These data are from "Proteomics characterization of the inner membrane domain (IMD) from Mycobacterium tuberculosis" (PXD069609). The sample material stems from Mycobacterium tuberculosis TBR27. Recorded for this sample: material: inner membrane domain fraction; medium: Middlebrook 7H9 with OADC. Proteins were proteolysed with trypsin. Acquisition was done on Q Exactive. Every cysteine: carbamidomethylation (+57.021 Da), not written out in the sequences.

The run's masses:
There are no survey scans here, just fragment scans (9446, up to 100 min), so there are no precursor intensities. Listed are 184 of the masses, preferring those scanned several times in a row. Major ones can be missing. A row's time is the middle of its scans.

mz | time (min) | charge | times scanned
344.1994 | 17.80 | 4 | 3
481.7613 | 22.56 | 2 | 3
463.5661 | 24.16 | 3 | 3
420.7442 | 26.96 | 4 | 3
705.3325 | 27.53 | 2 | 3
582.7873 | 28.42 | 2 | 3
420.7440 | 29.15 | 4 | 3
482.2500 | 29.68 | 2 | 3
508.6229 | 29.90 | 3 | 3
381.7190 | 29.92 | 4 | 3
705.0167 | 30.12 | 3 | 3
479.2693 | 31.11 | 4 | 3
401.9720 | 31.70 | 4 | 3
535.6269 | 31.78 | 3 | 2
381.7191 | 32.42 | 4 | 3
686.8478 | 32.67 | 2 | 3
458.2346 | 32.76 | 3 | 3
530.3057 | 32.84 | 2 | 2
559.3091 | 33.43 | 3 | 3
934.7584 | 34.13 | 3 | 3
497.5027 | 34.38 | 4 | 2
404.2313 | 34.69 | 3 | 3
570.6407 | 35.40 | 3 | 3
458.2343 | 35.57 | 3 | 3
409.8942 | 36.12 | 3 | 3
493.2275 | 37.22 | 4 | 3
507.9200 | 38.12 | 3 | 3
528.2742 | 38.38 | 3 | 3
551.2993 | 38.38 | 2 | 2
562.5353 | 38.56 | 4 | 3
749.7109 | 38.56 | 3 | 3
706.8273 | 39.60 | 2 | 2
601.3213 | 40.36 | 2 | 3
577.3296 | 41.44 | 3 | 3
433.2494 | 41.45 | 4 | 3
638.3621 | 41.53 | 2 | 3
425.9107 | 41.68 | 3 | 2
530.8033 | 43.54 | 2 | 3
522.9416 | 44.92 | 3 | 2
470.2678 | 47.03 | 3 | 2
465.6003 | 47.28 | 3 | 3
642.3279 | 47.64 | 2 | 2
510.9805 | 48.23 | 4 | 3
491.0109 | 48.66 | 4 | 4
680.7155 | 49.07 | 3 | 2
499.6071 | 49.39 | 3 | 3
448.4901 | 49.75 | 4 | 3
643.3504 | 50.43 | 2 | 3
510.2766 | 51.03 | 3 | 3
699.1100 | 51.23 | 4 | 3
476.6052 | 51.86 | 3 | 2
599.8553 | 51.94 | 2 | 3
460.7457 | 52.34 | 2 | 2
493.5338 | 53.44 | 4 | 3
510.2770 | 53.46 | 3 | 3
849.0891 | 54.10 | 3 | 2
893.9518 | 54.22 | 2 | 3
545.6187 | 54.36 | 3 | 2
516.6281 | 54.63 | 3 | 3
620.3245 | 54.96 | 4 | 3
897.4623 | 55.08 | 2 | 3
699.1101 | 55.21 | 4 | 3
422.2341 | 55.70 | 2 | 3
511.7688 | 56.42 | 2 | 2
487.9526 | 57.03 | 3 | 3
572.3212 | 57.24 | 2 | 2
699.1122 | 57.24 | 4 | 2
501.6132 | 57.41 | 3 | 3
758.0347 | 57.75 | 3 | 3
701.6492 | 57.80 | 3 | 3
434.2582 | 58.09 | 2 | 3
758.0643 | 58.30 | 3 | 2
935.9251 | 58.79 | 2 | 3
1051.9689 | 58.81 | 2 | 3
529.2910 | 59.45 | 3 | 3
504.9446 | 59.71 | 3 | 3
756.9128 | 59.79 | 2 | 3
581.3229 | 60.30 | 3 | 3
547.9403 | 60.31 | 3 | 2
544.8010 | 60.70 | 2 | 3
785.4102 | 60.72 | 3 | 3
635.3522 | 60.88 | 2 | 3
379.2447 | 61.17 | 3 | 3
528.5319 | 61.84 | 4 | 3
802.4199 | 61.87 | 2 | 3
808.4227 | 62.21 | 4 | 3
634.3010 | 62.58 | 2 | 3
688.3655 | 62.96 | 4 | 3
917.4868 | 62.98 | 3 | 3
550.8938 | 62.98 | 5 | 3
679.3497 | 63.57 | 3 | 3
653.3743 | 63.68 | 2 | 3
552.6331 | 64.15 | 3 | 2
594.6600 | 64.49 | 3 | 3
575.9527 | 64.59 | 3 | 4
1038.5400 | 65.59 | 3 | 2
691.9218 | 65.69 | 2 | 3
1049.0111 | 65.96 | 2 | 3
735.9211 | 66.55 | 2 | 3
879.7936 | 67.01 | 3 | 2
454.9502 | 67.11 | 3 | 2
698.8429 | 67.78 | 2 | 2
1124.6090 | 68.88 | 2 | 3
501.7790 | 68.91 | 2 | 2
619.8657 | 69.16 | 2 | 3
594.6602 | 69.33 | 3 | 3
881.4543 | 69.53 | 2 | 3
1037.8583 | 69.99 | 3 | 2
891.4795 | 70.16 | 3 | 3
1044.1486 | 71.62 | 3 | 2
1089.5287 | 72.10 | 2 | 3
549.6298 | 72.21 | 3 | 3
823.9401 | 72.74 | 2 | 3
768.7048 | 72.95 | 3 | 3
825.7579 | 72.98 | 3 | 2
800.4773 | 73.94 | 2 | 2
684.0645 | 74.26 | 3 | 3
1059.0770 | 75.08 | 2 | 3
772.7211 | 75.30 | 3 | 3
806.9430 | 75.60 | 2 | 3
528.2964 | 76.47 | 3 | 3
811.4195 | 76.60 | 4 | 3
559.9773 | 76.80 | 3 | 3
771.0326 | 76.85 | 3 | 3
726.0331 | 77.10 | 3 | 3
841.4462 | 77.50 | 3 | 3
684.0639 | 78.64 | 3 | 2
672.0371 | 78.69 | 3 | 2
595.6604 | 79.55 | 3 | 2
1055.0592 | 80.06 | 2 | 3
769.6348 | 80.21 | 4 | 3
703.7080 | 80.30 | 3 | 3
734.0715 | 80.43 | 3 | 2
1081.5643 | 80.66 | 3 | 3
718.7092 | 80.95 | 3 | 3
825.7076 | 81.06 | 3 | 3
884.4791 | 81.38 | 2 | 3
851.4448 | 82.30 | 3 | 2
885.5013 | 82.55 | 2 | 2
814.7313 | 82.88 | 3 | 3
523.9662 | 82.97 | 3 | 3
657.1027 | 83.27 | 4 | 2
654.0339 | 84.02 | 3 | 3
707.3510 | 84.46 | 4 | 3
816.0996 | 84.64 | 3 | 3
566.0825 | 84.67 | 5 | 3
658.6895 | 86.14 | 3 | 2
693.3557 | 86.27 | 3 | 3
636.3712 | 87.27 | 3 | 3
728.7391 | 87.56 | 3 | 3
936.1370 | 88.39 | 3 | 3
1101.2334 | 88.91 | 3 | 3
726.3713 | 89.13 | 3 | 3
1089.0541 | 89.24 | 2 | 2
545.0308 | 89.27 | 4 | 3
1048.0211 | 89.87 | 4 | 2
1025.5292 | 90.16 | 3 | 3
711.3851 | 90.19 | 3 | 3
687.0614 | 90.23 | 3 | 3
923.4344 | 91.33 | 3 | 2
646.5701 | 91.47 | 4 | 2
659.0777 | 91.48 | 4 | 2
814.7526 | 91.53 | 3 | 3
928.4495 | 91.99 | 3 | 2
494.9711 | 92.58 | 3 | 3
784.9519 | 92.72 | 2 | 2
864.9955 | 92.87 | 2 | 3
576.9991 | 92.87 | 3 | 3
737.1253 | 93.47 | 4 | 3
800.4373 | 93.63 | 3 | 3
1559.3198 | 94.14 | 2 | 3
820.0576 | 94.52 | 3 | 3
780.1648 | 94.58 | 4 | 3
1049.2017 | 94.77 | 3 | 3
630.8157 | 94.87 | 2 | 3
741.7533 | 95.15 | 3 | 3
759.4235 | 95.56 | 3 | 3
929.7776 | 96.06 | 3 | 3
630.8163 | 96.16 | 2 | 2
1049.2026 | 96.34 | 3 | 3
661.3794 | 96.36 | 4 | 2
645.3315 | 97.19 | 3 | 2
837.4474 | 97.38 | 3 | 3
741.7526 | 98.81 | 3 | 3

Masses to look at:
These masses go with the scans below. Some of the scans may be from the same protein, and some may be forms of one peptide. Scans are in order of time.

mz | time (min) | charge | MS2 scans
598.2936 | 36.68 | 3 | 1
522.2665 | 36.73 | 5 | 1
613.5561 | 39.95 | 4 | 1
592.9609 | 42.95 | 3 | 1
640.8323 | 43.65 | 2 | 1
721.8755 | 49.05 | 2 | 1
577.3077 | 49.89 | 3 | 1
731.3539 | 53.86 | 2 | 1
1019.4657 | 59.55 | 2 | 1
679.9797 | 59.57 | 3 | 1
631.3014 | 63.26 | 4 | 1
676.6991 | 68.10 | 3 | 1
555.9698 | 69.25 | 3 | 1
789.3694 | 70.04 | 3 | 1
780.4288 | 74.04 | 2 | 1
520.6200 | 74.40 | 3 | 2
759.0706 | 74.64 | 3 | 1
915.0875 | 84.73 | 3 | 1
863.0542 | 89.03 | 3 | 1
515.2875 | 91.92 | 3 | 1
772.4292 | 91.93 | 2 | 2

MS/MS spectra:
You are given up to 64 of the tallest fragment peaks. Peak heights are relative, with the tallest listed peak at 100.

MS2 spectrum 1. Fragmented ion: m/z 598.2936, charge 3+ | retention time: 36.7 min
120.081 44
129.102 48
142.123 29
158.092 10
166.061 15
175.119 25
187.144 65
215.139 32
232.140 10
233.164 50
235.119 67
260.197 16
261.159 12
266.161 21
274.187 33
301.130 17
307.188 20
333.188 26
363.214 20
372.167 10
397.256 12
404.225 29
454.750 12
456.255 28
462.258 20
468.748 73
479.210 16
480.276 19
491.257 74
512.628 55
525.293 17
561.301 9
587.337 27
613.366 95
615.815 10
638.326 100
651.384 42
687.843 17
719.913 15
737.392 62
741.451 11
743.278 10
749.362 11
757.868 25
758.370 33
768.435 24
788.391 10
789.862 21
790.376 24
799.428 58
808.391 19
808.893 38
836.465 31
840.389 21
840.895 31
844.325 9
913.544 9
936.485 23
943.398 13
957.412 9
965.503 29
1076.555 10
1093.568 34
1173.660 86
Putative peptide: ITGM(ox)SGHQEVVFSATGR
Match confidence: 99%
Ion assignments: {"120.08": "Imm-F", "158.09": "y1-17", "175.12": "y1", "187.14": "a2", "215.14": "b2", "232.14": "y2", "333.19": "y3", "404.23": "y4", "479.21": "b9^2", "491.26": "y5", "615.82": "y11^2", "638.33": "y6", "687.84": "y13^2", "737.39": "y7", "757.87": "y15-64^2", "758.37": "y15-64^2+i", "789.86": "y15^2", "790.38": "y15^2+i", "808.39": "y16-64^2", "836.47": "y8", "840.39": "y16^2", "840.90": "y16^2+i", "957.41": "b9", "965.50": "y9", "1093.57": "y10"}
Probable co-eluting peptide: RIADLTEHLK, 2+, precursor 598.34. Ions: y2 260.20, y3 397.26, b4 456.26, b7 799.43, b8 936.49

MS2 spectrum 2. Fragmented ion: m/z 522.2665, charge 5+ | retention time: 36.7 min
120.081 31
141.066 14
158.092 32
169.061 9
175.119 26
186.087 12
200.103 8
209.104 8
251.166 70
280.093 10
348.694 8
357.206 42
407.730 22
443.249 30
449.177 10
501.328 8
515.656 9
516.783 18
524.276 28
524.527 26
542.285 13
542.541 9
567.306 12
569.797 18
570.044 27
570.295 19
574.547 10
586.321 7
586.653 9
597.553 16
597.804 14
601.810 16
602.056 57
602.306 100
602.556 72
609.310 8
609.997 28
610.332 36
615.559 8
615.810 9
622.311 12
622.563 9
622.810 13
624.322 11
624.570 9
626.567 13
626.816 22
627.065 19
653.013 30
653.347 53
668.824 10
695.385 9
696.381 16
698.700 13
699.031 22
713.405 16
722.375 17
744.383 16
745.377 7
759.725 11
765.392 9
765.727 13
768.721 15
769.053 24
Putative peptide: NAQEAHEAIRPAGETFATPDAVRR
Match confidence: 99%
Ion assignments: {"120.08": "Imm-F", "158.09": "a2", "169.06": "b2-17", "175.12": "y1", "186.09": "b2", "251.17": "y4^2", "348.69": "y6-17^2", "357.21": "y6^2", "407.73": "y7^2", "443.25": "y8^2", "501.33": "y4", "516.78": "y9^2", "567.31": "y10^2", "586.32": "y16^3", "586.65": "y16^3+i", "609.31": "b11^2", "610.00": "y17^3", "610.33": "y17^3+i", "653.01": "y18^3", "653.35": "y18^3+i", "696.38": "y6-17", "698.70": "y19^3", "699.03": "y19^3+i", "713.41": "y6", "722.38": "y20^3", "744.38": "y14^2", "765.39": "y21^3", "765.73": "y21^3+i"}

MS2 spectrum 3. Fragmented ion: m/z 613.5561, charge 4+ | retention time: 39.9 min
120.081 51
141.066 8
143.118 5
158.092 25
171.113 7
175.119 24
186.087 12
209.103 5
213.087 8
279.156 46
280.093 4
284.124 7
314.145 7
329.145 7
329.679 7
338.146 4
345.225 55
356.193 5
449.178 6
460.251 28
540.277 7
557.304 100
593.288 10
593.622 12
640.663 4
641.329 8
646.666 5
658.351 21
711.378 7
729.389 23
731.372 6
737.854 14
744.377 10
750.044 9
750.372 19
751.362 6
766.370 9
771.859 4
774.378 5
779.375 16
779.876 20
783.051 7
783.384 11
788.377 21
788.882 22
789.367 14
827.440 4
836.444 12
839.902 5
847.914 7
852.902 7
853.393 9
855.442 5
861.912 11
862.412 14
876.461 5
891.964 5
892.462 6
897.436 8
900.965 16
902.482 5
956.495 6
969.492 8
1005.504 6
Compared with scan 2, the neutral mass is about 156.10 Da lighter. Shared peaks include that scan's b2 and y1. Shifted by that mass, divided by the ion's charge: scan 2's y4 to 345.23 (y3 here), y6 to 557.30 (y5 here), y6^2 to 279.16 (y5^2 here), y7^2 to 329.68 (y6^2 here), y19^3 to 646.67 (y18^3 here).
Putative peptide: NAQEAHEAIRPAGETFATPDAVR
Match confidence: 99%
Ion assignments: {"120.08": "Imm-F", "143.12": "internal-AV-28", "158.09": "a2", "171.11": "internal-AV", "175.12": "y1", "186.09": "b2", "209.10": "internal-AH", "213.09": "internal-PD", "279.16": "y5^2", "284.12": "internal-PDA", "314.15": "b3", "329.15": "internal-AQE", "329.68": "y6^2", "338.15": "internal-EAH", "345.23": "y3", "356.19": "y7-18^2", "460.25": "y4", "540.28": "y5-17", "557.30": "y5", "641.33": "y6-17", "646.67": "y18^3", "658.35": "y6", "711.38": "y7-18", "729.39": "y7", "737.85": "b14^2", "744.38": "y14^2", "779.38": "b15-18^2", "779.88": "b15-18^2+i", "788.38": "b15^2", "788.88": "b15^2+i", "827.44": "y16-18^2", "836.44": "y16^2", "852.90": "b16-18^2", "853.39": "b16-17^2", "861.91": "b16^2", "862.41": "b16^2+i", "876.46": "y8", "891.96": "y17-18^2", "892.46": "y17-18^2+i", "897.44": "b17^2", "900.97": "y17^2", "969.49": "y18^2"}

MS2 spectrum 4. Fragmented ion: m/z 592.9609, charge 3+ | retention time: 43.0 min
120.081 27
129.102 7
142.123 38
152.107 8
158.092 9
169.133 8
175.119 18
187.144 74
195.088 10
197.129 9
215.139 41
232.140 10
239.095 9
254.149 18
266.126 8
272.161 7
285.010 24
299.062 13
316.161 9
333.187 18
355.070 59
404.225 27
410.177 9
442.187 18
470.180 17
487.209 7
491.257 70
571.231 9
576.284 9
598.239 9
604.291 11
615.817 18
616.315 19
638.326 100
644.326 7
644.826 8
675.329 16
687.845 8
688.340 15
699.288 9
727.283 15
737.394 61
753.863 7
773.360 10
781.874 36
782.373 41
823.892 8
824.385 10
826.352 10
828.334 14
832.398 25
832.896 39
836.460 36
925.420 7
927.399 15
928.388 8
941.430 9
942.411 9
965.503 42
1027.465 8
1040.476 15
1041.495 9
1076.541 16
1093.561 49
Against scan 1, the neutral mass is about 16.00 Da lighter. Recurring here: that scan's y5, y6, y7, y8, y9, y10, y11^2 and y13^2. Moved by the same mass, divided by the ion's charge: that scan's y15^2 to 781.87, y16^2 to 832.40.
Putative peptide: ITGMSGHQEVVFSATGR
Match confidence: 99%
Ion assignments: {"120.08": "Imm-F", "158.09": "y1-17", "175.12": "y1", "187.14": "a2", "195.09": "internal-GH", "197.13": "b2-18", "215.14": "b2", "232.14": "y2", "254.15": "b3-18", "266.13": "internal-HQ", "272.16": "b3", "316.16": "y3-17", "333.19": "y3", "404.23": "y4", "410.18": "internal-SGHQ", "491.26": "y5", "615.82": "y11^2", "616.32": "y11^2+i", "638.33": "y6", "644.33": "y12^2", "644.83": "y12^2+i", "687.85": "y13^2", "737.39": "y7", "781.87": "y15^2", "782.37": "y15^2+i", "823.89": "y16-17^2", "824.39": "y16-17^2+i", "832.40": "y16^2", "832.90": "y16^2+i", "836.46": "y8", "965.50": "y9", "1040.48": "b10", "1041.50": "b10+i", "1076.54": "y10-17", "1093.56": "y10"}

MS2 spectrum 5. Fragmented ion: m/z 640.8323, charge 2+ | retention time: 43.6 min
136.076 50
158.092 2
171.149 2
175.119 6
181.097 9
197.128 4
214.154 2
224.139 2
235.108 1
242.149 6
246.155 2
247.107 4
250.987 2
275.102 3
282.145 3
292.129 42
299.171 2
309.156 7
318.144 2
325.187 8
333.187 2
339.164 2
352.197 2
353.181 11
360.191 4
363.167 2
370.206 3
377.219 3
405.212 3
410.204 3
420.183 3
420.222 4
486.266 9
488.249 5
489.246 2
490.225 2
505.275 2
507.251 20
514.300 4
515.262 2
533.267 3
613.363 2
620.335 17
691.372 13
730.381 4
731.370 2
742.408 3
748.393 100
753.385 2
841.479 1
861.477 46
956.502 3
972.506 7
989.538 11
Putative peptide: GAYQLGALSSSAR
Match confidence: 99%
Ion assignments: {"136.08": "Imm-Y", "158.09": "y1-17", "175.12": "y1", "214.15": "internal-QL-28", "235.11": "internal-AY", "242.15": "internal-QL", "246.16": "y2", "292.13": "b3", "299.17": "internal-QLG", "333.19": "y3", "363.17": "internal-AYQ", "370.21": "internal-QLGA", "405.21": "internal-YQL", "420.18": "b4", "420.22": "y4", "486.27": "y10-18^2", "490.23": "y5-17", "505.28": "a5", "507.25": "y5", "515.26": "b5-18", "533.27": "b5", "620.34": "y6", "691.37": "y7", "730.38": "y8-18", "731.37": "y8-17", "748.39": "y8", "972.51": "y10-17", "989.54": "y10"}

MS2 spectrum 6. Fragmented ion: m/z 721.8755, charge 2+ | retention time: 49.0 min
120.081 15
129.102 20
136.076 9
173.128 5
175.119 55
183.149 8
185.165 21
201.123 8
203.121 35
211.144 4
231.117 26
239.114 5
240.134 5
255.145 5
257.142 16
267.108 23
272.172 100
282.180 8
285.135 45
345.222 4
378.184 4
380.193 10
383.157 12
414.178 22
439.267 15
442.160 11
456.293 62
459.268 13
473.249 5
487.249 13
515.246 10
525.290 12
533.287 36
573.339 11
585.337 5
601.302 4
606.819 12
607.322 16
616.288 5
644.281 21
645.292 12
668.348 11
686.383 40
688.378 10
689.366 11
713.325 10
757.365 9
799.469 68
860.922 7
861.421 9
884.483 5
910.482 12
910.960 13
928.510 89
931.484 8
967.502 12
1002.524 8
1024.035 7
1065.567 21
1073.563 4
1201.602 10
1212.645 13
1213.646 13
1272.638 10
Putative peptide: MVFHEITEPAIR
Match confidence: 99%
Ion assignments: {"120.08": "Imm-F", "175.12": "y1", "203.12": "a2", "231.12": "b2", "239.11": "internal-HE-28", "257.14": "internal-FH-28", "267.11": "internal-HE", "282.18": "internal-PAI", "285.14": "internal-FH", "378.18": "b3", "380.19": "internal-HEI", "414.18": "internal-FHE", "439.27": "y4-17", "456.29": "y4", "487.25": "a4", "515.25": "b4", "533.29": "y9^2", "585.34": "y5", "606.82": "y10^2", "607.32": "y10^2+i", "616.29": "a5", "644.28": "b5", "645.29": "b5+i", "686.38": "y6", "757.37": "b6", "799.47": "y7", "928.51": "y8", "1065.57": "y9", "1212.65": "y10", "1213.65": "y10+i"}

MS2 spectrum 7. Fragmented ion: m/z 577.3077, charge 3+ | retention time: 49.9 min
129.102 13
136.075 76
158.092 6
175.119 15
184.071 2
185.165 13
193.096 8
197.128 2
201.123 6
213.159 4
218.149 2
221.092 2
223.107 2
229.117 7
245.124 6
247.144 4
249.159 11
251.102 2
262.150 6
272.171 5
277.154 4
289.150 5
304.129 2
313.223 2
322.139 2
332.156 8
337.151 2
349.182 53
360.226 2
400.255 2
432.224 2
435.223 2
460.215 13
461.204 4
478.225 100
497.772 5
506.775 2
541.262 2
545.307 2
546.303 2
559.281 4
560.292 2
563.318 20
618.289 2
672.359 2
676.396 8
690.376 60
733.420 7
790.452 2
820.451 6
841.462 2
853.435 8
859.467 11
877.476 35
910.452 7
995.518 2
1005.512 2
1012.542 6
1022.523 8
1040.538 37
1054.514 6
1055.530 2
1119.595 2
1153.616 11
Putative peptide: KLASYLGSGYIVESSR
Match confidence: 99%
Ion assignments: {"136.08": "Imm-Y", "158.09": "y1-17", "175.12": "y1", "185.17": "internal-IV-28", "193.10": "internal-GY-28", "201.12": "internal-VE-28", "213.16": "internal-IV", "221.09": "internal-GY", "223.11": "internal-SY-28", "229.12": "internal-VE", "245.12": "y2-17", "249.16": "internal-YL-28", "251.10": "internal-SY", "262.15": "y2", "277.15": "internal-YL", "289.15": "y5^2", "304.13": "internal-ASY-18", "313.22": "b3", "322.14": "internal-ASY", "332.16": "y3-17", "349.18": "y3", "400.26": "b4", "435.22": "internal-LASY", "460.22": "y4-18", "478.23": "y4", "545.31": "b5-18", "546.30": "b5-18+i", "559.28": "y5-18", "560.29": "y5-18+i", "563.32": "b5", "672.36": "y6-18", "676.40": "b6", "690.38": "y6", "733.42": "b7", "820.45": "b8", "853.44": "y7", "859.47": "b9-18", "877.48": "b9", "910.45": "y8", "1012.54": "a10", "1022.52": "b10-18", "1040.54": "b10", "1054.51": "y10", "1055.53": "y10+i", "1153.62": "b11"}

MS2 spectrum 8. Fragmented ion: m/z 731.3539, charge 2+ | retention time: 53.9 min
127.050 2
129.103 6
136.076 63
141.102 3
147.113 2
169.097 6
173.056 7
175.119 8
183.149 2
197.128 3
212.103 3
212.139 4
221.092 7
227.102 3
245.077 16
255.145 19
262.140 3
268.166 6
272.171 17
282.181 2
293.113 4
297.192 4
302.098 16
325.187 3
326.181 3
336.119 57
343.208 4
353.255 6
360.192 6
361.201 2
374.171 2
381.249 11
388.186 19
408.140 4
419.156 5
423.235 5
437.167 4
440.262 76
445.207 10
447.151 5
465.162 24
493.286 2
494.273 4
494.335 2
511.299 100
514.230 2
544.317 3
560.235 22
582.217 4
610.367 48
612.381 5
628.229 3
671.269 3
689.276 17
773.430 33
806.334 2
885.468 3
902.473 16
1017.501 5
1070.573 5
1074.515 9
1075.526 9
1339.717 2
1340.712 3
Putative peptide: (pyro)-QLYGDEYVAPAPR
Match confidence: 99%
Ion assignments: {"136.08": "Imm-Y", "141.10": "internal-AP-28", "169.10": "internal-AP", "173.06": "internal-GD", "175.12": "y1", "197.13": "a2", "221.09": "internal-YG", "245.08": "internal-DE", "255.15": "y2-17", "268.17": "internal-VAP", "272.17": "y2", "293.11": "internal-EY", "302.10": "internal-GDE", "326.18": "y3-17", "336.12": "internal-YGD", "343.21": "y3", "360.19": "a3", "361.20": "a3+i", "388.19": "b3", "408.14": "internal-DEY", "423.24": "y4-17", "440.26": "y4", "445.21": "b4", "465.16": "internal-YGDE", "494.27": "y5-17", "511.30": "y5", "560.24": "b5", "610.37": "y6", "671.27": "b6-18", "689.28": "b6", "773.43": "y7", "902.47": "y8", "1017.50": "y9", "1074.52": "y10", "1075.53": "y10+i"}

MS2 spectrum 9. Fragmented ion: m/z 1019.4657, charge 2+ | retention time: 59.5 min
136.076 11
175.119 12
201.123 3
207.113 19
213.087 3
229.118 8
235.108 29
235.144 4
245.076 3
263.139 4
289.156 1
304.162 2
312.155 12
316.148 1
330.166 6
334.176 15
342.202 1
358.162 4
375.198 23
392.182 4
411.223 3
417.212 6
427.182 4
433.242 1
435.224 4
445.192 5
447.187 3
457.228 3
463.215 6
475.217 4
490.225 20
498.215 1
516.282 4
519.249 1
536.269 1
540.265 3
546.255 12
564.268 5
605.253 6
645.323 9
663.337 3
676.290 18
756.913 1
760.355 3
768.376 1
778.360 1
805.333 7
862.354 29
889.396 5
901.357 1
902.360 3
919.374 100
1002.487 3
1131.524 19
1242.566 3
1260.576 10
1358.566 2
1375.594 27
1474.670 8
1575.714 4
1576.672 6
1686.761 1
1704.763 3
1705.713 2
Putative peptide: AYVETVDELVGGEADDAER
Match confidence: 99%
Ion assignments: {"136.08": "Imm-Y", "175.12": "y1", "201.12": "internal-TV", "207.11": "a2", "229.12": "internal-VE", "235.11": "b2", "235.14": "internal-YV-28", "245.08": "internal-DE", "263.14": "internal-YV", "304.16": "y2", "312.16": "internal-VET-18", "316.15": "internal-TVD", "330.17": "internal-VET", "334.18": "b3", "342.20": "internal-ELV", "358.16": "internal-DEL", "375.20": "y3", "392.18": "internal-YVE", "435.22": "a4", "445.19": "internal-ETVD", "457.23": "internal-VDEL", "463.22": "b4", "490.23": "y4", "536.27": "a5", "546.26": "b5-18", "564.27": "b5", "605.25": "y5", "645.32": "b6-18", "663.34": "b6", "676.29": "y6", "760.36": "b7-18", "778.36": "b7", "805.33": "y7", "862.35": "y8", "889.40": "b8-18", "901.36": "y9-18", "919.37": "y9", "1002.49": "b9-18", "1131.52": "y11", "1242.57": "y12-18", "1260.58": "y12", "1358.57": "y13-17", "1375.59": "y13", "1474.67": "y14", "1575.71": "y15", "1686.76": "y16-18", "1704.76": "y16"}

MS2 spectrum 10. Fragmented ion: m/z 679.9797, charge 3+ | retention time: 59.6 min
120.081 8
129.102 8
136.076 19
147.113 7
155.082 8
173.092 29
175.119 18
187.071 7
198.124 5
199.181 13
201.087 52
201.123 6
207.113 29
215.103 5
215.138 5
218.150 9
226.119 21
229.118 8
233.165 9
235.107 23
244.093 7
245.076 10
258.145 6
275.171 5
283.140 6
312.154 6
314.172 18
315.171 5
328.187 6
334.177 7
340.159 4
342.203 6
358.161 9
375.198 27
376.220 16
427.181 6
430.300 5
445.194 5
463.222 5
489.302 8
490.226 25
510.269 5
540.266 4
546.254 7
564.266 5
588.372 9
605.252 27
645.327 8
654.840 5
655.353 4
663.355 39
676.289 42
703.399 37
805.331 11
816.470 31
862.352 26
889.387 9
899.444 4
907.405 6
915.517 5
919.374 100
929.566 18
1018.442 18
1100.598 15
Same neutral mass as scan 9, in a different charge state and at about the same time. Recurring here: scan 9's y1, y3, y4, y5, y6, y7, y8 and y9.
Putative peptide: AYVETVDELVGGEADDAER
Match confidence: 99%
Ion assignments: {"136.08": "Imm-Y", "173.09": "internal-EA-28", "175.12": "y1", "187.07": "internal-GE", "201.09": "internal-EA", "201.12": "internal-TV", "207.11": "a2", "215.10": "internal-VD", "229.12": "internal-VE", "235.11": "b2", "244.09": "internal-GGE", "245.08": "internal-DE", "334.18": "b3", "342.20": "internal-ELV", "358.16": "internal-DEL", "375.20": "y3", "445.19": "internal-ETVD", "463.22": "b4", "490.23": "y4", "546.25": "b5-18", "564.27": "b5", "605.25": "y5", "645.33": "b6-18", "676.29": "y6", "805.33": "y7", "862.35": "y8", "889.39": "b8-18", "907.41": "b8", "919.37": "y9", "1018.44": "y10"}

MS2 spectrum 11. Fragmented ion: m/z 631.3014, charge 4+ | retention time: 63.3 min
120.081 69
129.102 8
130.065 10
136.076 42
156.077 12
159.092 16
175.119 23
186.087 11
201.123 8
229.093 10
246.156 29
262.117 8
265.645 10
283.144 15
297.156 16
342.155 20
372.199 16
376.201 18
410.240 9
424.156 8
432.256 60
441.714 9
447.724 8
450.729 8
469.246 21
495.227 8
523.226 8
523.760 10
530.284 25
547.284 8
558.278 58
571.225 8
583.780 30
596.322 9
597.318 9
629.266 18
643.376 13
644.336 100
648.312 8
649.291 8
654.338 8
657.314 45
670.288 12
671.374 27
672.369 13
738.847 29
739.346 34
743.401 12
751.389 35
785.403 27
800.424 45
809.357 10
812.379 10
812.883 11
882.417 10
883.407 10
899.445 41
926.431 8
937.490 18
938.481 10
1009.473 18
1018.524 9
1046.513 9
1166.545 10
Putative peptide: RTNWLNNFYFGGDHGVPDSVAR
Match confidence: 99%
Ion assignments: {"120.08": "Imm-F", "136.08": "Imm-Y", "159.09": "Imm-W", "175.12": "y1", "229.09": "internal-NN", "246.16": "y2", "262.12": "internal-NF", "372.20": "b3", "432.26": "y4", "441.71": "b7-17^2", "469.25": "y9^2", "523.76": "b8^2", "530.28": "a4", "547.28": "y5", "558.28": "b4", "583.78": "y12^2", "644.34": "y6", "648.31": "y13-18^2", "654.34": "b5-17", "657.31": "y13^2", "738.85": "y14^2", "739.35": "y14^2+i", "743.40": "y7", "785.40": "b6", "800.42": "y8", "812.38": "y15^2", "812.88": "y15^2+i", "882.42": "b7-17", "883.41": "b7-17+i", "899.45": "b7", "926.43": "y17^2", "937.49": "y9", "938.48": "y9+i", "1018.52": "a8", "1046.51": "b8", "1166.55": "y12"}

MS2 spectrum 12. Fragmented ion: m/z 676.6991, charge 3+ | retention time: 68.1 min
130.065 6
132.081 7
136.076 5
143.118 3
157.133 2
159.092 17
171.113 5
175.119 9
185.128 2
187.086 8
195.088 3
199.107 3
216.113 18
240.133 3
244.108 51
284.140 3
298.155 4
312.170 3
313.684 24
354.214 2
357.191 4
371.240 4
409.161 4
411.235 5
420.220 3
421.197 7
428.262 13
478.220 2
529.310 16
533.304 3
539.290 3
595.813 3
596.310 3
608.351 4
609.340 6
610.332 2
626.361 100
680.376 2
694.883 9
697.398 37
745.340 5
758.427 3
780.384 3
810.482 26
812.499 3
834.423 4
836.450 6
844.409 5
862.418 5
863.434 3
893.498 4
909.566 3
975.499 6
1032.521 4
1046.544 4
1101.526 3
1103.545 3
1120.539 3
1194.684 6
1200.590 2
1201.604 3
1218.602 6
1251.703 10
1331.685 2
Putative peptide: GWLPWHGPTSVLAPTGPVR
Match confidence: 99%
Ion assignments: {"157.13": "internal-LA-28", "159.09": "Imm-W", "171.11": "internal-PT-28", "175.12": "y1", "185.13": "internal-LA", "195.09": "internal-HG", "199.11": "internal-PT", "216.11": "a2", "244.11": "b2", "284.14": "internal-PW", "313.68": "y6^2", "354.21": "y3-17", "357.19": "b3", "371.24": "y3", "411.24": "y4-17", "421.20": "internal-PWH", "428.26": "y4", "478.22": "internal-PWHG", "529.31": "y5", "608.35": "y6-18", "609.34": "y6-17", "626.36": "y6", "680.38": "y7-17", "694.88": "y14^2", "697.40": "y7", "810.48": "y8", "836.45": "y16^2", "1101.53": "b10-18", "1194.68": "y12", "1200.59": "b11-18", "1201.60": "b11-18+i", "1218.60": "b11", "1251.70": "y13", "1331.69": "b12"}

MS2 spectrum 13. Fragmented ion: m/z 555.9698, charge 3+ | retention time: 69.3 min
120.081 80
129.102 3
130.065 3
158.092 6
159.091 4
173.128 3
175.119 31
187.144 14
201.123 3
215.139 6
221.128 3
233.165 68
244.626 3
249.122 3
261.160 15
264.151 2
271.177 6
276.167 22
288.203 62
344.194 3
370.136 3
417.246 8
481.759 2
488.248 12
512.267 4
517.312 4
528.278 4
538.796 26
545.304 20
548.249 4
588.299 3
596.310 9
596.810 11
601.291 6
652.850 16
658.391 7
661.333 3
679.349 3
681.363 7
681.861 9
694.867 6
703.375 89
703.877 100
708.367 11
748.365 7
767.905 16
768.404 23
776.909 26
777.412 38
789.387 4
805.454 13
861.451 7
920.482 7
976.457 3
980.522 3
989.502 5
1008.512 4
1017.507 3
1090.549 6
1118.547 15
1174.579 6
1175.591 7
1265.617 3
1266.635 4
Putative peptide: LFTLDRDFIQEIR
Match confidence: 90%
Ion assignments: {"120.08": "Imm-F", "158.09": "y1-17", "175.12": "y1", "187.14": "internal-TL-28", "215.14": "internal-TL", "221.13": "internal-FT-28", "233.17": "a2", "249.12": "internal-FT", "261.16": "b2", "264.15": "y4-18^2", "271.18": "y2-17", "288.20": "y2", "344.19": "b3-18", "417.25": "y3", "528.28": "y4-17", "538.80": "y8^2", "545.30": "y4", "596.31": "y9^2", "596.81": "y9^2+i", "652.85": "y10^2", "658.39": "y5", "694.87": "y11-17^2", "703.38": "y11^2", "703.88": "y11^2+i", "767.91": "y12-18^2", "768.40": "y12-18^2+i", "776.91": "y12^2", "777.41": "y12^2+i", "805.45": "y6", "861.45": "b7", "920.48": "y7", "980.52": "a8", "1008.51": "b8", "1174.58": "y9-17", "1175.59": "y9-17+i"}

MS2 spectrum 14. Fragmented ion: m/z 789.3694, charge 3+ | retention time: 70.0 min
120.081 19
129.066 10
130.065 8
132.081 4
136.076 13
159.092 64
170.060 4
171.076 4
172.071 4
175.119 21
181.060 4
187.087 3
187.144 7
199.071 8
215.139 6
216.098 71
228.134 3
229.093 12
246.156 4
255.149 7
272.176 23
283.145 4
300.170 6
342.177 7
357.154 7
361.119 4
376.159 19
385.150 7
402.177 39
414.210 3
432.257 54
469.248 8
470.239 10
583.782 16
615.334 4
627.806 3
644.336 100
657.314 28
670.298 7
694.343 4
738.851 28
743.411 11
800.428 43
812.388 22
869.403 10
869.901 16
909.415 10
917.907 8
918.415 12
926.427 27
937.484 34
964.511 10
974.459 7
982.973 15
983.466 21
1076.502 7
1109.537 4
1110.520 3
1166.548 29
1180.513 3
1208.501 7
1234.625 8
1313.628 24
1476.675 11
Against scan 11, the neutral mass is about 156.09 Da lighter. Recurring here: that scan's y9, y9^2, y12, y12^2, y13^2, y14^2, y15^2 and y17^2.
Putative peptide: TNWLNNFYFGGDHGVPDSVAR
Match confidence: 99%
Ion assignments: {"120.08": "Imm-F", "136.08": "Imm-Y", "159.09": "Imm-W", "175.12": "y1", "199.07": "b2-17", "216.10": "b2", "228.13": "internal-LN", "229.09": "internal-NN", "246.16": "y2", "272.18": "internal-WL-28", "300.17": "internal-WL", "342.18": "internal-LNN", "376.16": "internal-NNF", "385.15": "b3-17", "402.18": "b3", "414.21": "internal-NWL", "432.26": "y4", "469.25": "y9^2", "583.78": "y12^2", "644.34": "y6", "657.31": "y13^2", "738.85": "y14^2", "743.41": "y7", "800.43": "y8", "812.39": "y15^2", "869.40": "y16^2", "869.90": "y16^2+i", "917.91": "y17-17^2", "918.42": "y17-17^2+i", "926.43": "y17^2", "937.48": "y9", "974.46": "y18-17^2", "982.97": "y18^2", "983.47": "y18^2+i", "1109.54": "y11", "1166.55": "y12", "1313.63": "y13", "1476.68": "y14"}

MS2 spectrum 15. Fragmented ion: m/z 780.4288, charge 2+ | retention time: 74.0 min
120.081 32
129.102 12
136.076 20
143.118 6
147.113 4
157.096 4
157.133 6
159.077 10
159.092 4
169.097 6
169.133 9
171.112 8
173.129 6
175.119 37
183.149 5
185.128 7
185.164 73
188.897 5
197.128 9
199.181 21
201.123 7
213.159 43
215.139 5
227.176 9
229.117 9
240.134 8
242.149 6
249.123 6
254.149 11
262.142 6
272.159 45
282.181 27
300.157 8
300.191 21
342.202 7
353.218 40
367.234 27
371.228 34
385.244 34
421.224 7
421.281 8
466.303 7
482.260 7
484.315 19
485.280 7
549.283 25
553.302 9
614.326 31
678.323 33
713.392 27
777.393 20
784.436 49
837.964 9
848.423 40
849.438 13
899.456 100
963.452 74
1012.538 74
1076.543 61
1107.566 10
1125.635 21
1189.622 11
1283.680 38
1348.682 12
Putative peptide: LVSALLDAVEQVM(ox)R
Match confidence: 99%
Ion assignments: {"143.12": "internal-AV-28", "157.13": "internal-AL-28", "159.08": "internal-SA", "171.11": "internal-AV", "175.12": "y1", "185.13": "internal-AL", "185.16": "a2", "199.18": "internal-LL-28", "201.12": "internal-LD-28", "213.16": "b2", "227.18": "internal-LL", "229.12": "internal-LD", "254.15": "internal-SAL-18", "272.16": "internal-SAL", "282.18": "b3-18", "300.16": "internal-LDA", "300.19": "b3", "342.20": "internal-LLD", "353.22": "b4-18", "371.23": "b4", "385.24": "internal-SALL", "421.22": "y3", "466.30": "b5-18", "484.32": "b5", "485.28": "y4-64", "549.28": "y4", "614.33": "y5-64", "678.32": "y5", "713.39": "y6-64", "777.39": "y6", "784.44": "y7-64", "848.42": "y7", "849.44": "y7+i", "899.46": "y8-64", "963.45": "y8", "1012.54": "y9-64", "1076.54": "y9", "1125.64": "y10-64", "1189.62": "y10", "1283.68": "y12-64"}

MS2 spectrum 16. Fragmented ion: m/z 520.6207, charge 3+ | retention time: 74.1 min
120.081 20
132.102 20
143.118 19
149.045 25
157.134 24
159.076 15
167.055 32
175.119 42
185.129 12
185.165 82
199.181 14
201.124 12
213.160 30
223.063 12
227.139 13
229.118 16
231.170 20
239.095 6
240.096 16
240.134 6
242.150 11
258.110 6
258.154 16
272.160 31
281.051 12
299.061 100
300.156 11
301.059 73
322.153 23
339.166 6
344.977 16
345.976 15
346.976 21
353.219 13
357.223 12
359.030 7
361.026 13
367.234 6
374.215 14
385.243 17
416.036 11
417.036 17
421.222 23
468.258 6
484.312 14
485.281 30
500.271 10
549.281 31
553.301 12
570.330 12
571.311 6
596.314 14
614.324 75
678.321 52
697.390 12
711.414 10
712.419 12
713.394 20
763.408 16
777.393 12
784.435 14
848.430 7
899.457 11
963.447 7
Same neutral mass as scan 15, in a different charge state and at about the same time. The peaks in common include scan 15's b5, y1, y3, y4, y5, y6, y7 and y8.
Putative peptide: LVSALLDAVEQVM(ox)R
Match confidence: 99%
Ion assignments: {"175.12": "y1", "185.17": "a2", "213.16": "b2", "258.15": "y2-64", "272.16": "internal-SAL", "300.16": "internal-LDA", "322.15": "y2", "353.22": "b4-18", "357.22": "y3-64", "385.24": "internal-SALL", "421.22": "y3", "484.31": "b5", "485.28": "y4-64", "549.28": "y4", "614.32": "y5-64", "678.32": "y5", "712.42": "b7", "713.39": "y6-64", "777.39": "y6", "784.44": "y7-64", "848.43": "y7", "899.46": "y8-64", "963.45": "y8"}

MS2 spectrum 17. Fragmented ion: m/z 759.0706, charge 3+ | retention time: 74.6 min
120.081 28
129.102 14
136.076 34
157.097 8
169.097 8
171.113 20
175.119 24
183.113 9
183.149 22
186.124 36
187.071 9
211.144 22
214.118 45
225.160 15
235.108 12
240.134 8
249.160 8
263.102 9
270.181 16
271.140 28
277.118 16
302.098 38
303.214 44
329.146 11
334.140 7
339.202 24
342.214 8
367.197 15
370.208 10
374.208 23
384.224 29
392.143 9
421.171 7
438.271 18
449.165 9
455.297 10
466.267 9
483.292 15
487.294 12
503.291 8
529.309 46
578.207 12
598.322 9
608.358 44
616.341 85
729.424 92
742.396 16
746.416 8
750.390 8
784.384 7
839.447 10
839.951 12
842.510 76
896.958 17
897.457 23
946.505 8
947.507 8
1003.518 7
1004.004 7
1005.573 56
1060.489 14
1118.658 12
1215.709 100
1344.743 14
Putative peptide: LGVNVDADFEPLYIISPEKR
Match confidence: 99%
Ion assignments: {"120.08": "Imm-F", "129.10": "internal-GV-28", "136.08": "Imm-Y", "157.10": "internal-GV", "171.11": "b2", "175.12": "y1", "183.15": "internal-PL-28", "186.12": "internal-VN-28", "187.07": "internal-DA", "211.14": "internal-PL", "214.12": "internal-VN", "235.11": "internal-DF-28", "263.10": "internal-DF", "270.18": "b3", "271.14": "internal-GVN", "277.12": "internal-FE", "302.10": "internal-DAD", "303.21": "y2", "329.15": "internal-NVD", "334.14": "internal-ADF", "367.20": "b4-17", "370.21": "internal-GVNV", "374.21": "internal-PLY", "384.22": "b4", "392.14": "internal-DFE", "449.17": "internal-DADF", "455.30": "a5", "466.27": "b5-17", "483.29": "b5", "487.29": "internal-PLYI", "503.29": "y8^2", "529.31": "y4", "598.32": "b6", "608.36": "y10^2", "616.34": "y5", "729.42": "y6", "746.42": "y12^2", "784.38": "b8", "839.45": "y14^2", "839.95": "y14^2+i", "842.51": "y7", "896.96": "y15^2", "897.46": "y15^2+i", "1003.52": "y17^2", "1004.00": "y17^2+i", "1005.57": "y8", "1060.49": "b10", "1118.66": "y9", "1215.71": "y10", "1344.74": "y11"}

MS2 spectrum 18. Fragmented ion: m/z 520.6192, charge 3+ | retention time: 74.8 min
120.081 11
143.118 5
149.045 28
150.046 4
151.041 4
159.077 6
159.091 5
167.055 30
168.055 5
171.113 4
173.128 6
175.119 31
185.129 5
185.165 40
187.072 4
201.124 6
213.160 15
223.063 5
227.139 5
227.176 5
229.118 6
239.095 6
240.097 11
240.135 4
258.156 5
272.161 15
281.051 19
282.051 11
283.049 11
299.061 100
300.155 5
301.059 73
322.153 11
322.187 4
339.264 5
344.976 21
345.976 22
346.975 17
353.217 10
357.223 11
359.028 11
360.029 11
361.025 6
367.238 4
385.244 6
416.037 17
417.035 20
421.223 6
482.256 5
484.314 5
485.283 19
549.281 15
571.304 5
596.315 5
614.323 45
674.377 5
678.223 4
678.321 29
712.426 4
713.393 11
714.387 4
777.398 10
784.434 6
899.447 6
Same precursor as scan 16. The peaks in common include that scan's b5, b7, y1, y2, y3, y4, y5 and y6.
Putative peptide: LVSALLDAVEQVM(ox)R
Match confidence: 99%
Ion assignments: {"175.12": "y1", "185.17": "a2", "213.16": "b2", "258.16": "y2-64", "272.16": "internal-SAL", "300.16": "internal-LDA", "322.15": "y2", "353.22": "b4-18", "357.22": "y3-64", "385.24": "internal-SALL", "421.22": "y3", "484.31": "b5", "485.28": "y4-64", "549.28": "y4", "614.32": "y5-64", "678.32": "y5", "712.43": "b7", "713.39": "y6-64", "714.39": "y6-64+i", "777.40": "y6", "784.43": "y7-64", "899.45": "y8-64"}

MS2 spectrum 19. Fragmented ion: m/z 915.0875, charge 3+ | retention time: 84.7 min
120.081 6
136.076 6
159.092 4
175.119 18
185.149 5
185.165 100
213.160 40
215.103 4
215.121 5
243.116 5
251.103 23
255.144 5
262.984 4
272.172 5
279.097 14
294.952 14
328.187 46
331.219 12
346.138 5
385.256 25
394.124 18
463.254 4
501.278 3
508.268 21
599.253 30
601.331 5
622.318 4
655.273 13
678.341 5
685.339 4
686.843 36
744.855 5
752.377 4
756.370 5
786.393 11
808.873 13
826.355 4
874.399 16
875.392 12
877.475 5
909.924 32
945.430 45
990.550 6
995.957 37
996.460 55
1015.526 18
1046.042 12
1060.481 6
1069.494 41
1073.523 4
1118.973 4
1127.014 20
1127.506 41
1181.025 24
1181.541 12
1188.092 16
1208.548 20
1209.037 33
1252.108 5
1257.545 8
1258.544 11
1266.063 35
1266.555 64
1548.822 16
Putative peptide: LVDYDFTAAMEDELDEIAAGNERR
Match confidence: 99%
Ion assignments: {"120.08": "Imm-F", "136.08": "Imm-Y", "175.12": "y1", "185.17": "a2", "213.16": "b2", "215.10": "internal-VD", "251.10": "internal-DY-28", "279.10": "internal-DY", "328.19": "b3", "331.22": "y2", "394.12": "internal-DYD", "508.27": "y9^2", "622.32": "y11^2", "685.34": "y6-17", "686.84": "y12^2", "756.37": "y7-17", "808.87": "y14^2", "874.40": "y15^2", "909.92": "y16^2", "945.43": "y17^2", "995.96": "y18^2", "996.46": "b9", "1015.53": "y9", "1060.48": "y19-18^2", "1069.49": "y19^2", "1127.01": "y20^2", "1127.51": "b10", "1208.55": "y21^2", "1209.04": "y21^2+i", "1257.55": "y22-17^2", "1266.06": "y22^2", "1266.56": "y22^2+i"}

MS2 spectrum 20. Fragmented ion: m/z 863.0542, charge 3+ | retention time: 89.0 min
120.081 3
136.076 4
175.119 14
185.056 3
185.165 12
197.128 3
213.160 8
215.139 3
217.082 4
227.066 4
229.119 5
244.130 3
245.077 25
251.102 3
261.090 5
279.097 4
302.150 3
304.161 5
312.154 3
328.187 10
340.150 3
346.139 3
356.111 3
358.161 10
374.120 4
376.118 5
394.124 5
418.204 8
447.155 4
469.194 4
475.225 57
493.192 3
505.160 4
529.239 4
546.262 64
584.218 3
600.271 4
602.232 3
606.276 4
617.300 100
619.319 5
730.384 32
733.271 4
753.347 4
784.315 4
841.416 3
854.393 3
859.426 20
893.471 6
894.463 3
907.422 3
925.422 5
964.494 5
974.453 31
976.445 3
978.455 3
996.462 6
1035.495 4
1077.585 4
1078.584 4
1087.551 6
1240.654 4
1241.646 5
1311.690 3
Against scan 19, the neutral mass is about 156.10 Da lighter. Recurring here: that scan's b2, b3, b9 and y1. Shifted by that mass: scan 19's y9 to 859.43 (y8 here).
Putative peptide: LVDYDFTAAMEDELDEIAAGNER
Match confidence: 99%
Ion assignments: {"120.08": "Imm-F", "136.08": "Imm-Y", "175.12": "y1", "185.17": "a2", "213.16": "b2", "217.08": "internal-ED-28", "227.07": "internal-ED-18", "229.12": "internal-LD", "244.13": "internal-TAA", "245.08": "internal-ED", "251.10": "internal-DY-28", "261.09": "internal-ME", "279.10": "internal-DY", "304.16": "y2", "328.19": "b3", "340.15": "internal-DEL-18", "356.11": "internal-EDE-18", "358.16": "internal-DEL", "374.12": "internal-EDE", "376.12": "internal-MED", "394.12": "internal-DYD", "418.20": "y3", "447.16": "internal-AMED", "475.23": "y4", "493.19": "internal-VDYD", "505.16": "internal-MEDE", "529.24": "y5-17", "546.26": "y5", "600.27": "y6-17", "606.28": "b5", "617.30": "y6", "730.38": "y7", "753.35": "b6", "841.42": "y8-18", "854.39": "b7", "859.43": "y8", "907.42": "b8-18", "925.42": "b8", "974.45": "y9", "978.46": "b9-18", "996.46": "b9"}

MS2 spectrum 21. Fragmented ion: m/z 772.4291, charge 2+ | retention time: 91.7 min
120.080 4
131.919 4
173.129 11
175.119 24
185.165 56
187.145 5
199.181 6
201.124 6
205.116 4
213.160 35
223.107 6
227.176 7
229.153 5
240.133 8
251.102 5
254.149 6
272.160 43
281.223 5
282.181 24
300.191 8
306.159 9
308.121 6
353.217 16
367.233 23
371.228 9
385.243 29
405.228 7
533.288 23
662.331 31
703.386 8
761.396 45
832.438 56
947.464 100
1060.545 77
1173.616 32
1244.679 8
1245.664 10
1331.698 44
Relative to scan 18, the neutral mass is about 15.99 Da lighter. The peaks in common include that scan's b2 and y1. Moved by the same mass: that scan's y2 to 306.16, y3 to 405.23, y4 to 533.29, y5 to 662.33, y6 to 761.40.
Putative peptide: LVSALLDAVEQVMR
Match confidence: 99%
Ion assignments: {"175.12": "y1", "185.17": "a2", "199.18": "internal-LL-28", "213.16": "b2", "227.18": "internal-LL", "254.15": "internal-SAL-18", "272.16": "internal-SAL", "282.18": "b3-18", "300.19": "b3", "306.16": "y2", "353.22": "b4-18", "371.23": "b4", "385.24": "internal-SALL", "405.23": "y3", "533.29": "y4", "662.33": "y5", "761.40": "y6", "832.44": "y7", "947.46": "y8", "1060.55": "y9", "1244.68": "y11", "1245.66": "y11+i", "1331.70": "y12"}

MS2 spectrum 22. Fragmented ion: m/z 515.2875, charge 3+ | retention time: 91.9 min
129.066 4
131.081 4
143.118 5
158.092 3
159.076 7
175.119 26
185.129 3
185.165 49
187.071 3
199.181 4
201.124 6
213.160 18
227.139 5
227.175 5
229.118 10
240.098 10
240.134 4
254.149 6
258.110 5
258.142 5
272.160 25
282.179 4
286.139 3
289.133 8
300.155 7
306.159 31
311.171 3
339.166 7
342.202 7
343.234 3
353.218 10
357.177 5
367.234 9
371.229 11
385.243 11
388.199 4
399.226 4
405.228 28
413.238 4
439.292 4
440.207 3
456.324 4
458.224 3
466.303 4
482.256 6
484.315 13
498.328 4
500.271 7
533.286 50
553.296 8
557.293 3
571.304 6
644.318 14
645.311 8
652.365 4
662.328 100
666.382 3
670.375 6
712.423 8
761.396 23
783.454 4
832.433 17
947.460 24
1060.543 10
Same neutral mass as scan 21, in a different charge state and at about the same time. Shared peaks include scan 21's y2, y3, y4, y5, y6, y7, y8 and y9.
Putative peptide: LVSALLDAVEQVMR
Match confidence: 99%
Ion assignments: {"131.08": "internal-SA-28", "158.09": "y1-17", "159.08": "internal-SA", "175.12": "y1", "185.13": "internal-AL", "185.17": "a2", "187.07": "internal-DA", "199.18": "internal-LL-28", "201.12": "internal-LD-28", "213.16": "b2", "227.18": "internal-LL", "229.12": "internal-LD", "240.10": "internal-EQ-18", "240.13": "internal-VSA-18", "254.15": "internal-SAL-18", "258.11": "internal-EQ", "258.14": "internal-VSA", "272.16": "internal-SAL", "282.18": "b3-18", "286.14": "internal-DAV", "289.13": "y2-17", "300.16": "internal-LDA", "306.16": "y2", "339.17": "internal-VEQ-18", "342.20": "internal-LLD", "343.23": "a4", "353.22": "b4-18", "357.18": "internal-VEQ", "371.23": "b4", "385.24": "internal-SALL", "388.20": "y3-17", "399.23": "internal-LDAV", "405.23": "y3", "413.24": "internal-ALLD", "456.32": "a5", "466.30": "b5-18", "484.32": "b5", "533.29": "y4", "644.32": "y5-18", "645.31": "y5-18+i", "662.33": "y5", "712.42": "b7", "761.40": "y6", "783.45": "b8", "832.43": "y7", "947.46": "y8", "1060.54": "y9"}

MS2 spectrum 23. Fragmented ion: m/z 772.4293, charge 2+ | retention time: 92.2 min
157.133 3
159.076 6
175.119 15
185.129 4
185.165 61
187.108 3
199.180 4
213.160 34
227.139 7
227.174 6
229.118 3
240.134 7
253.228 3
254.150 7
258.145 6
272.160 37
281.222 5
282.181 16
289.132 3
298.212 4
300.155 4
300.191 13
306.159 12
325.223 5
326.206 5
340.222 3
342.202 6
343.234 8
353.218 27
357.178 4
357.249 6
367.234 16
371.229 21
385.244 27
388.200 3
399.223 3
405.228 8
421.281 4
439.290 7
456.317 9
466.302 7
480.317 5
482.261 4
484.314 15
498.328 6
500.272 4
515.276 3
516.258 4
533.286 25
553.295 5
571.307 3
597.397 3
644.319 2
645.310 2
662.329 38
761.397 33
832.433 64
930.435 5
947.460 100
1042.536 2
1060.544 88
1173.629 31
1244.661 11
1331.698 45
The same precursor as scan 21. The peaks in common include scan 21's y4, y5, y6, y7, y8, y9, y11 and y12.
Putative peptide: LVSALLDAVEQVMR
Match confidence: 99%
Ion assignments: {"157.13": "internal-AL-28", "159.08": "internal-SA", "175.12": "y1", "185.13": "internal-AL", "185.17": "a2", "187.11": "internal-VS", "199.18": "internal-LL-28", "213.16": "b2", "227.17": "internal-LL", "229.12": "internal-LD", "240.13": "internal-VSA-18", "254.15": "internal-SAL-18", "258.15": "internal-VSA", "272.16": "internal-SAL", "282.18": "b3-18", "289.13": "y2-17", "298.21": "internal-ALL", "300.16": "internal-LDA", "300.19": "b3", "306.16": "y2", "342.20": "internal-LLD", "343.23": "a4", "353.22": "b4-18", "357.18": "internal-VEQ", "371.23": "b4", "385.24": "internal-SALL", "388.20": "y3-17", "399.22": "internal-LDAV", "405.23": "y3", "456.32": "a5", "466.30": "b5-18", "484.31": "b5", "515.28": "y4-18", "516.26": "y4-17", "533.29": "y4", "597.40": "b6", "644.32": "y5-18", "662.33": "y5", "761.40": "y6", "832.43": "y7", "930.44": "y8-17", "947.46": "y8", "1042.54": "y9-18", "1060.54": "y9", "1173.63": "y10", "1244.66": "y11", "1331.70": "y12"}

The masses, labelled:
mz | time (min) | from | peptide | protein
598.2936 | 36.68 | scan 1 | ITGM(ox)SGHQEVVFSATGR | topA
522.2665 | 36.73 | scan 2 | NAQEAHEAIRPAGETFATPDAVRR | topA
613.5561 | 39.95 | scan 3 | NAQEAHEAIRPAGETFATPDAVR | topA
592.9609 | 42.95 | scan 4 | ITGMSGHQEVVFSATGR | topA
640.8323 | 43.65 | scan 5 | GAYQLGALSSSAR | aac
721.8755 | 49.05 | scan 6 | MVFHEITEPAIR | topA
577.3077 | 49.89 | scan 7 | KLASYLGSGYIVESSR | topA
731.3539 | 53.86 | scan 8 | (pyro)-QLYGDEYVAPAPR | topA
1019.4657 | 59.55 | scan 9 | AYVETVDELVGGEADDAER | topA
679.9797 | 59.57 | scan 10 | AYVETVDELVGGEADDAER | topA
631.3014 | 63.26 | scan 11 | RTNWLNNFYFGGDHGVPDSVAR | topA
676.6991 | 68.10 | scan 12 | GWLPWHGPTSVLAPTGPVR | aac
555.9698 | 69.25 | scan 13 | LFTLDRDFIQEIR | -
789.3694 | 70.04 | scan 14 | TNWLNNFYFGGDHGVPDSVAR | topA
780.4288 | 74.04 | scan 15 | LVSALLDAVEQVM(ox)R | aac
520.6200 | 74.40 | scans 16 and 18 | LVSALLDAVEQVM(ox)R | aac
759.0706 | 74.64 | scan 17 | LGVNVDADFEPLYIISPEKR | topA
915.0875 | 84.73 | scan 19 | LVDYDFTAAMEDELDEIAAGNERR | topA
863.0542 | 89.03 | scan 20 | LVDYDFTAAMEDELDEIAAGNER | topA
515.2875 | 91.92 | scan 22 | LVSALLDAVEQVMR | aac
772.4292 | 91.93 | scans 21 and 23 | LVSALLDAVEQVMR | aac

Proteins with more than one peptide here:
- Scans 1, 2, 3, 4, 6, 7, 8, 9, 10, 11, 14, 17, 19 and 20: 12 peptides of DNA topoisomerase 1 (topA, P9WG49). These scans cover residues 31-46, 71-90, 136-147, 364-376, 384-407, 444-460, 470-488 and 577-621 of its 934 residues.
- Scans 5, 12, 15, 16, 18, 21, 22 and 23: 3 peptides of Aminoglycoside 2'-N-acetyltransferase (aac, P9WQG9). These scans cover residues 95-121 and 130-148 of its 181 residues.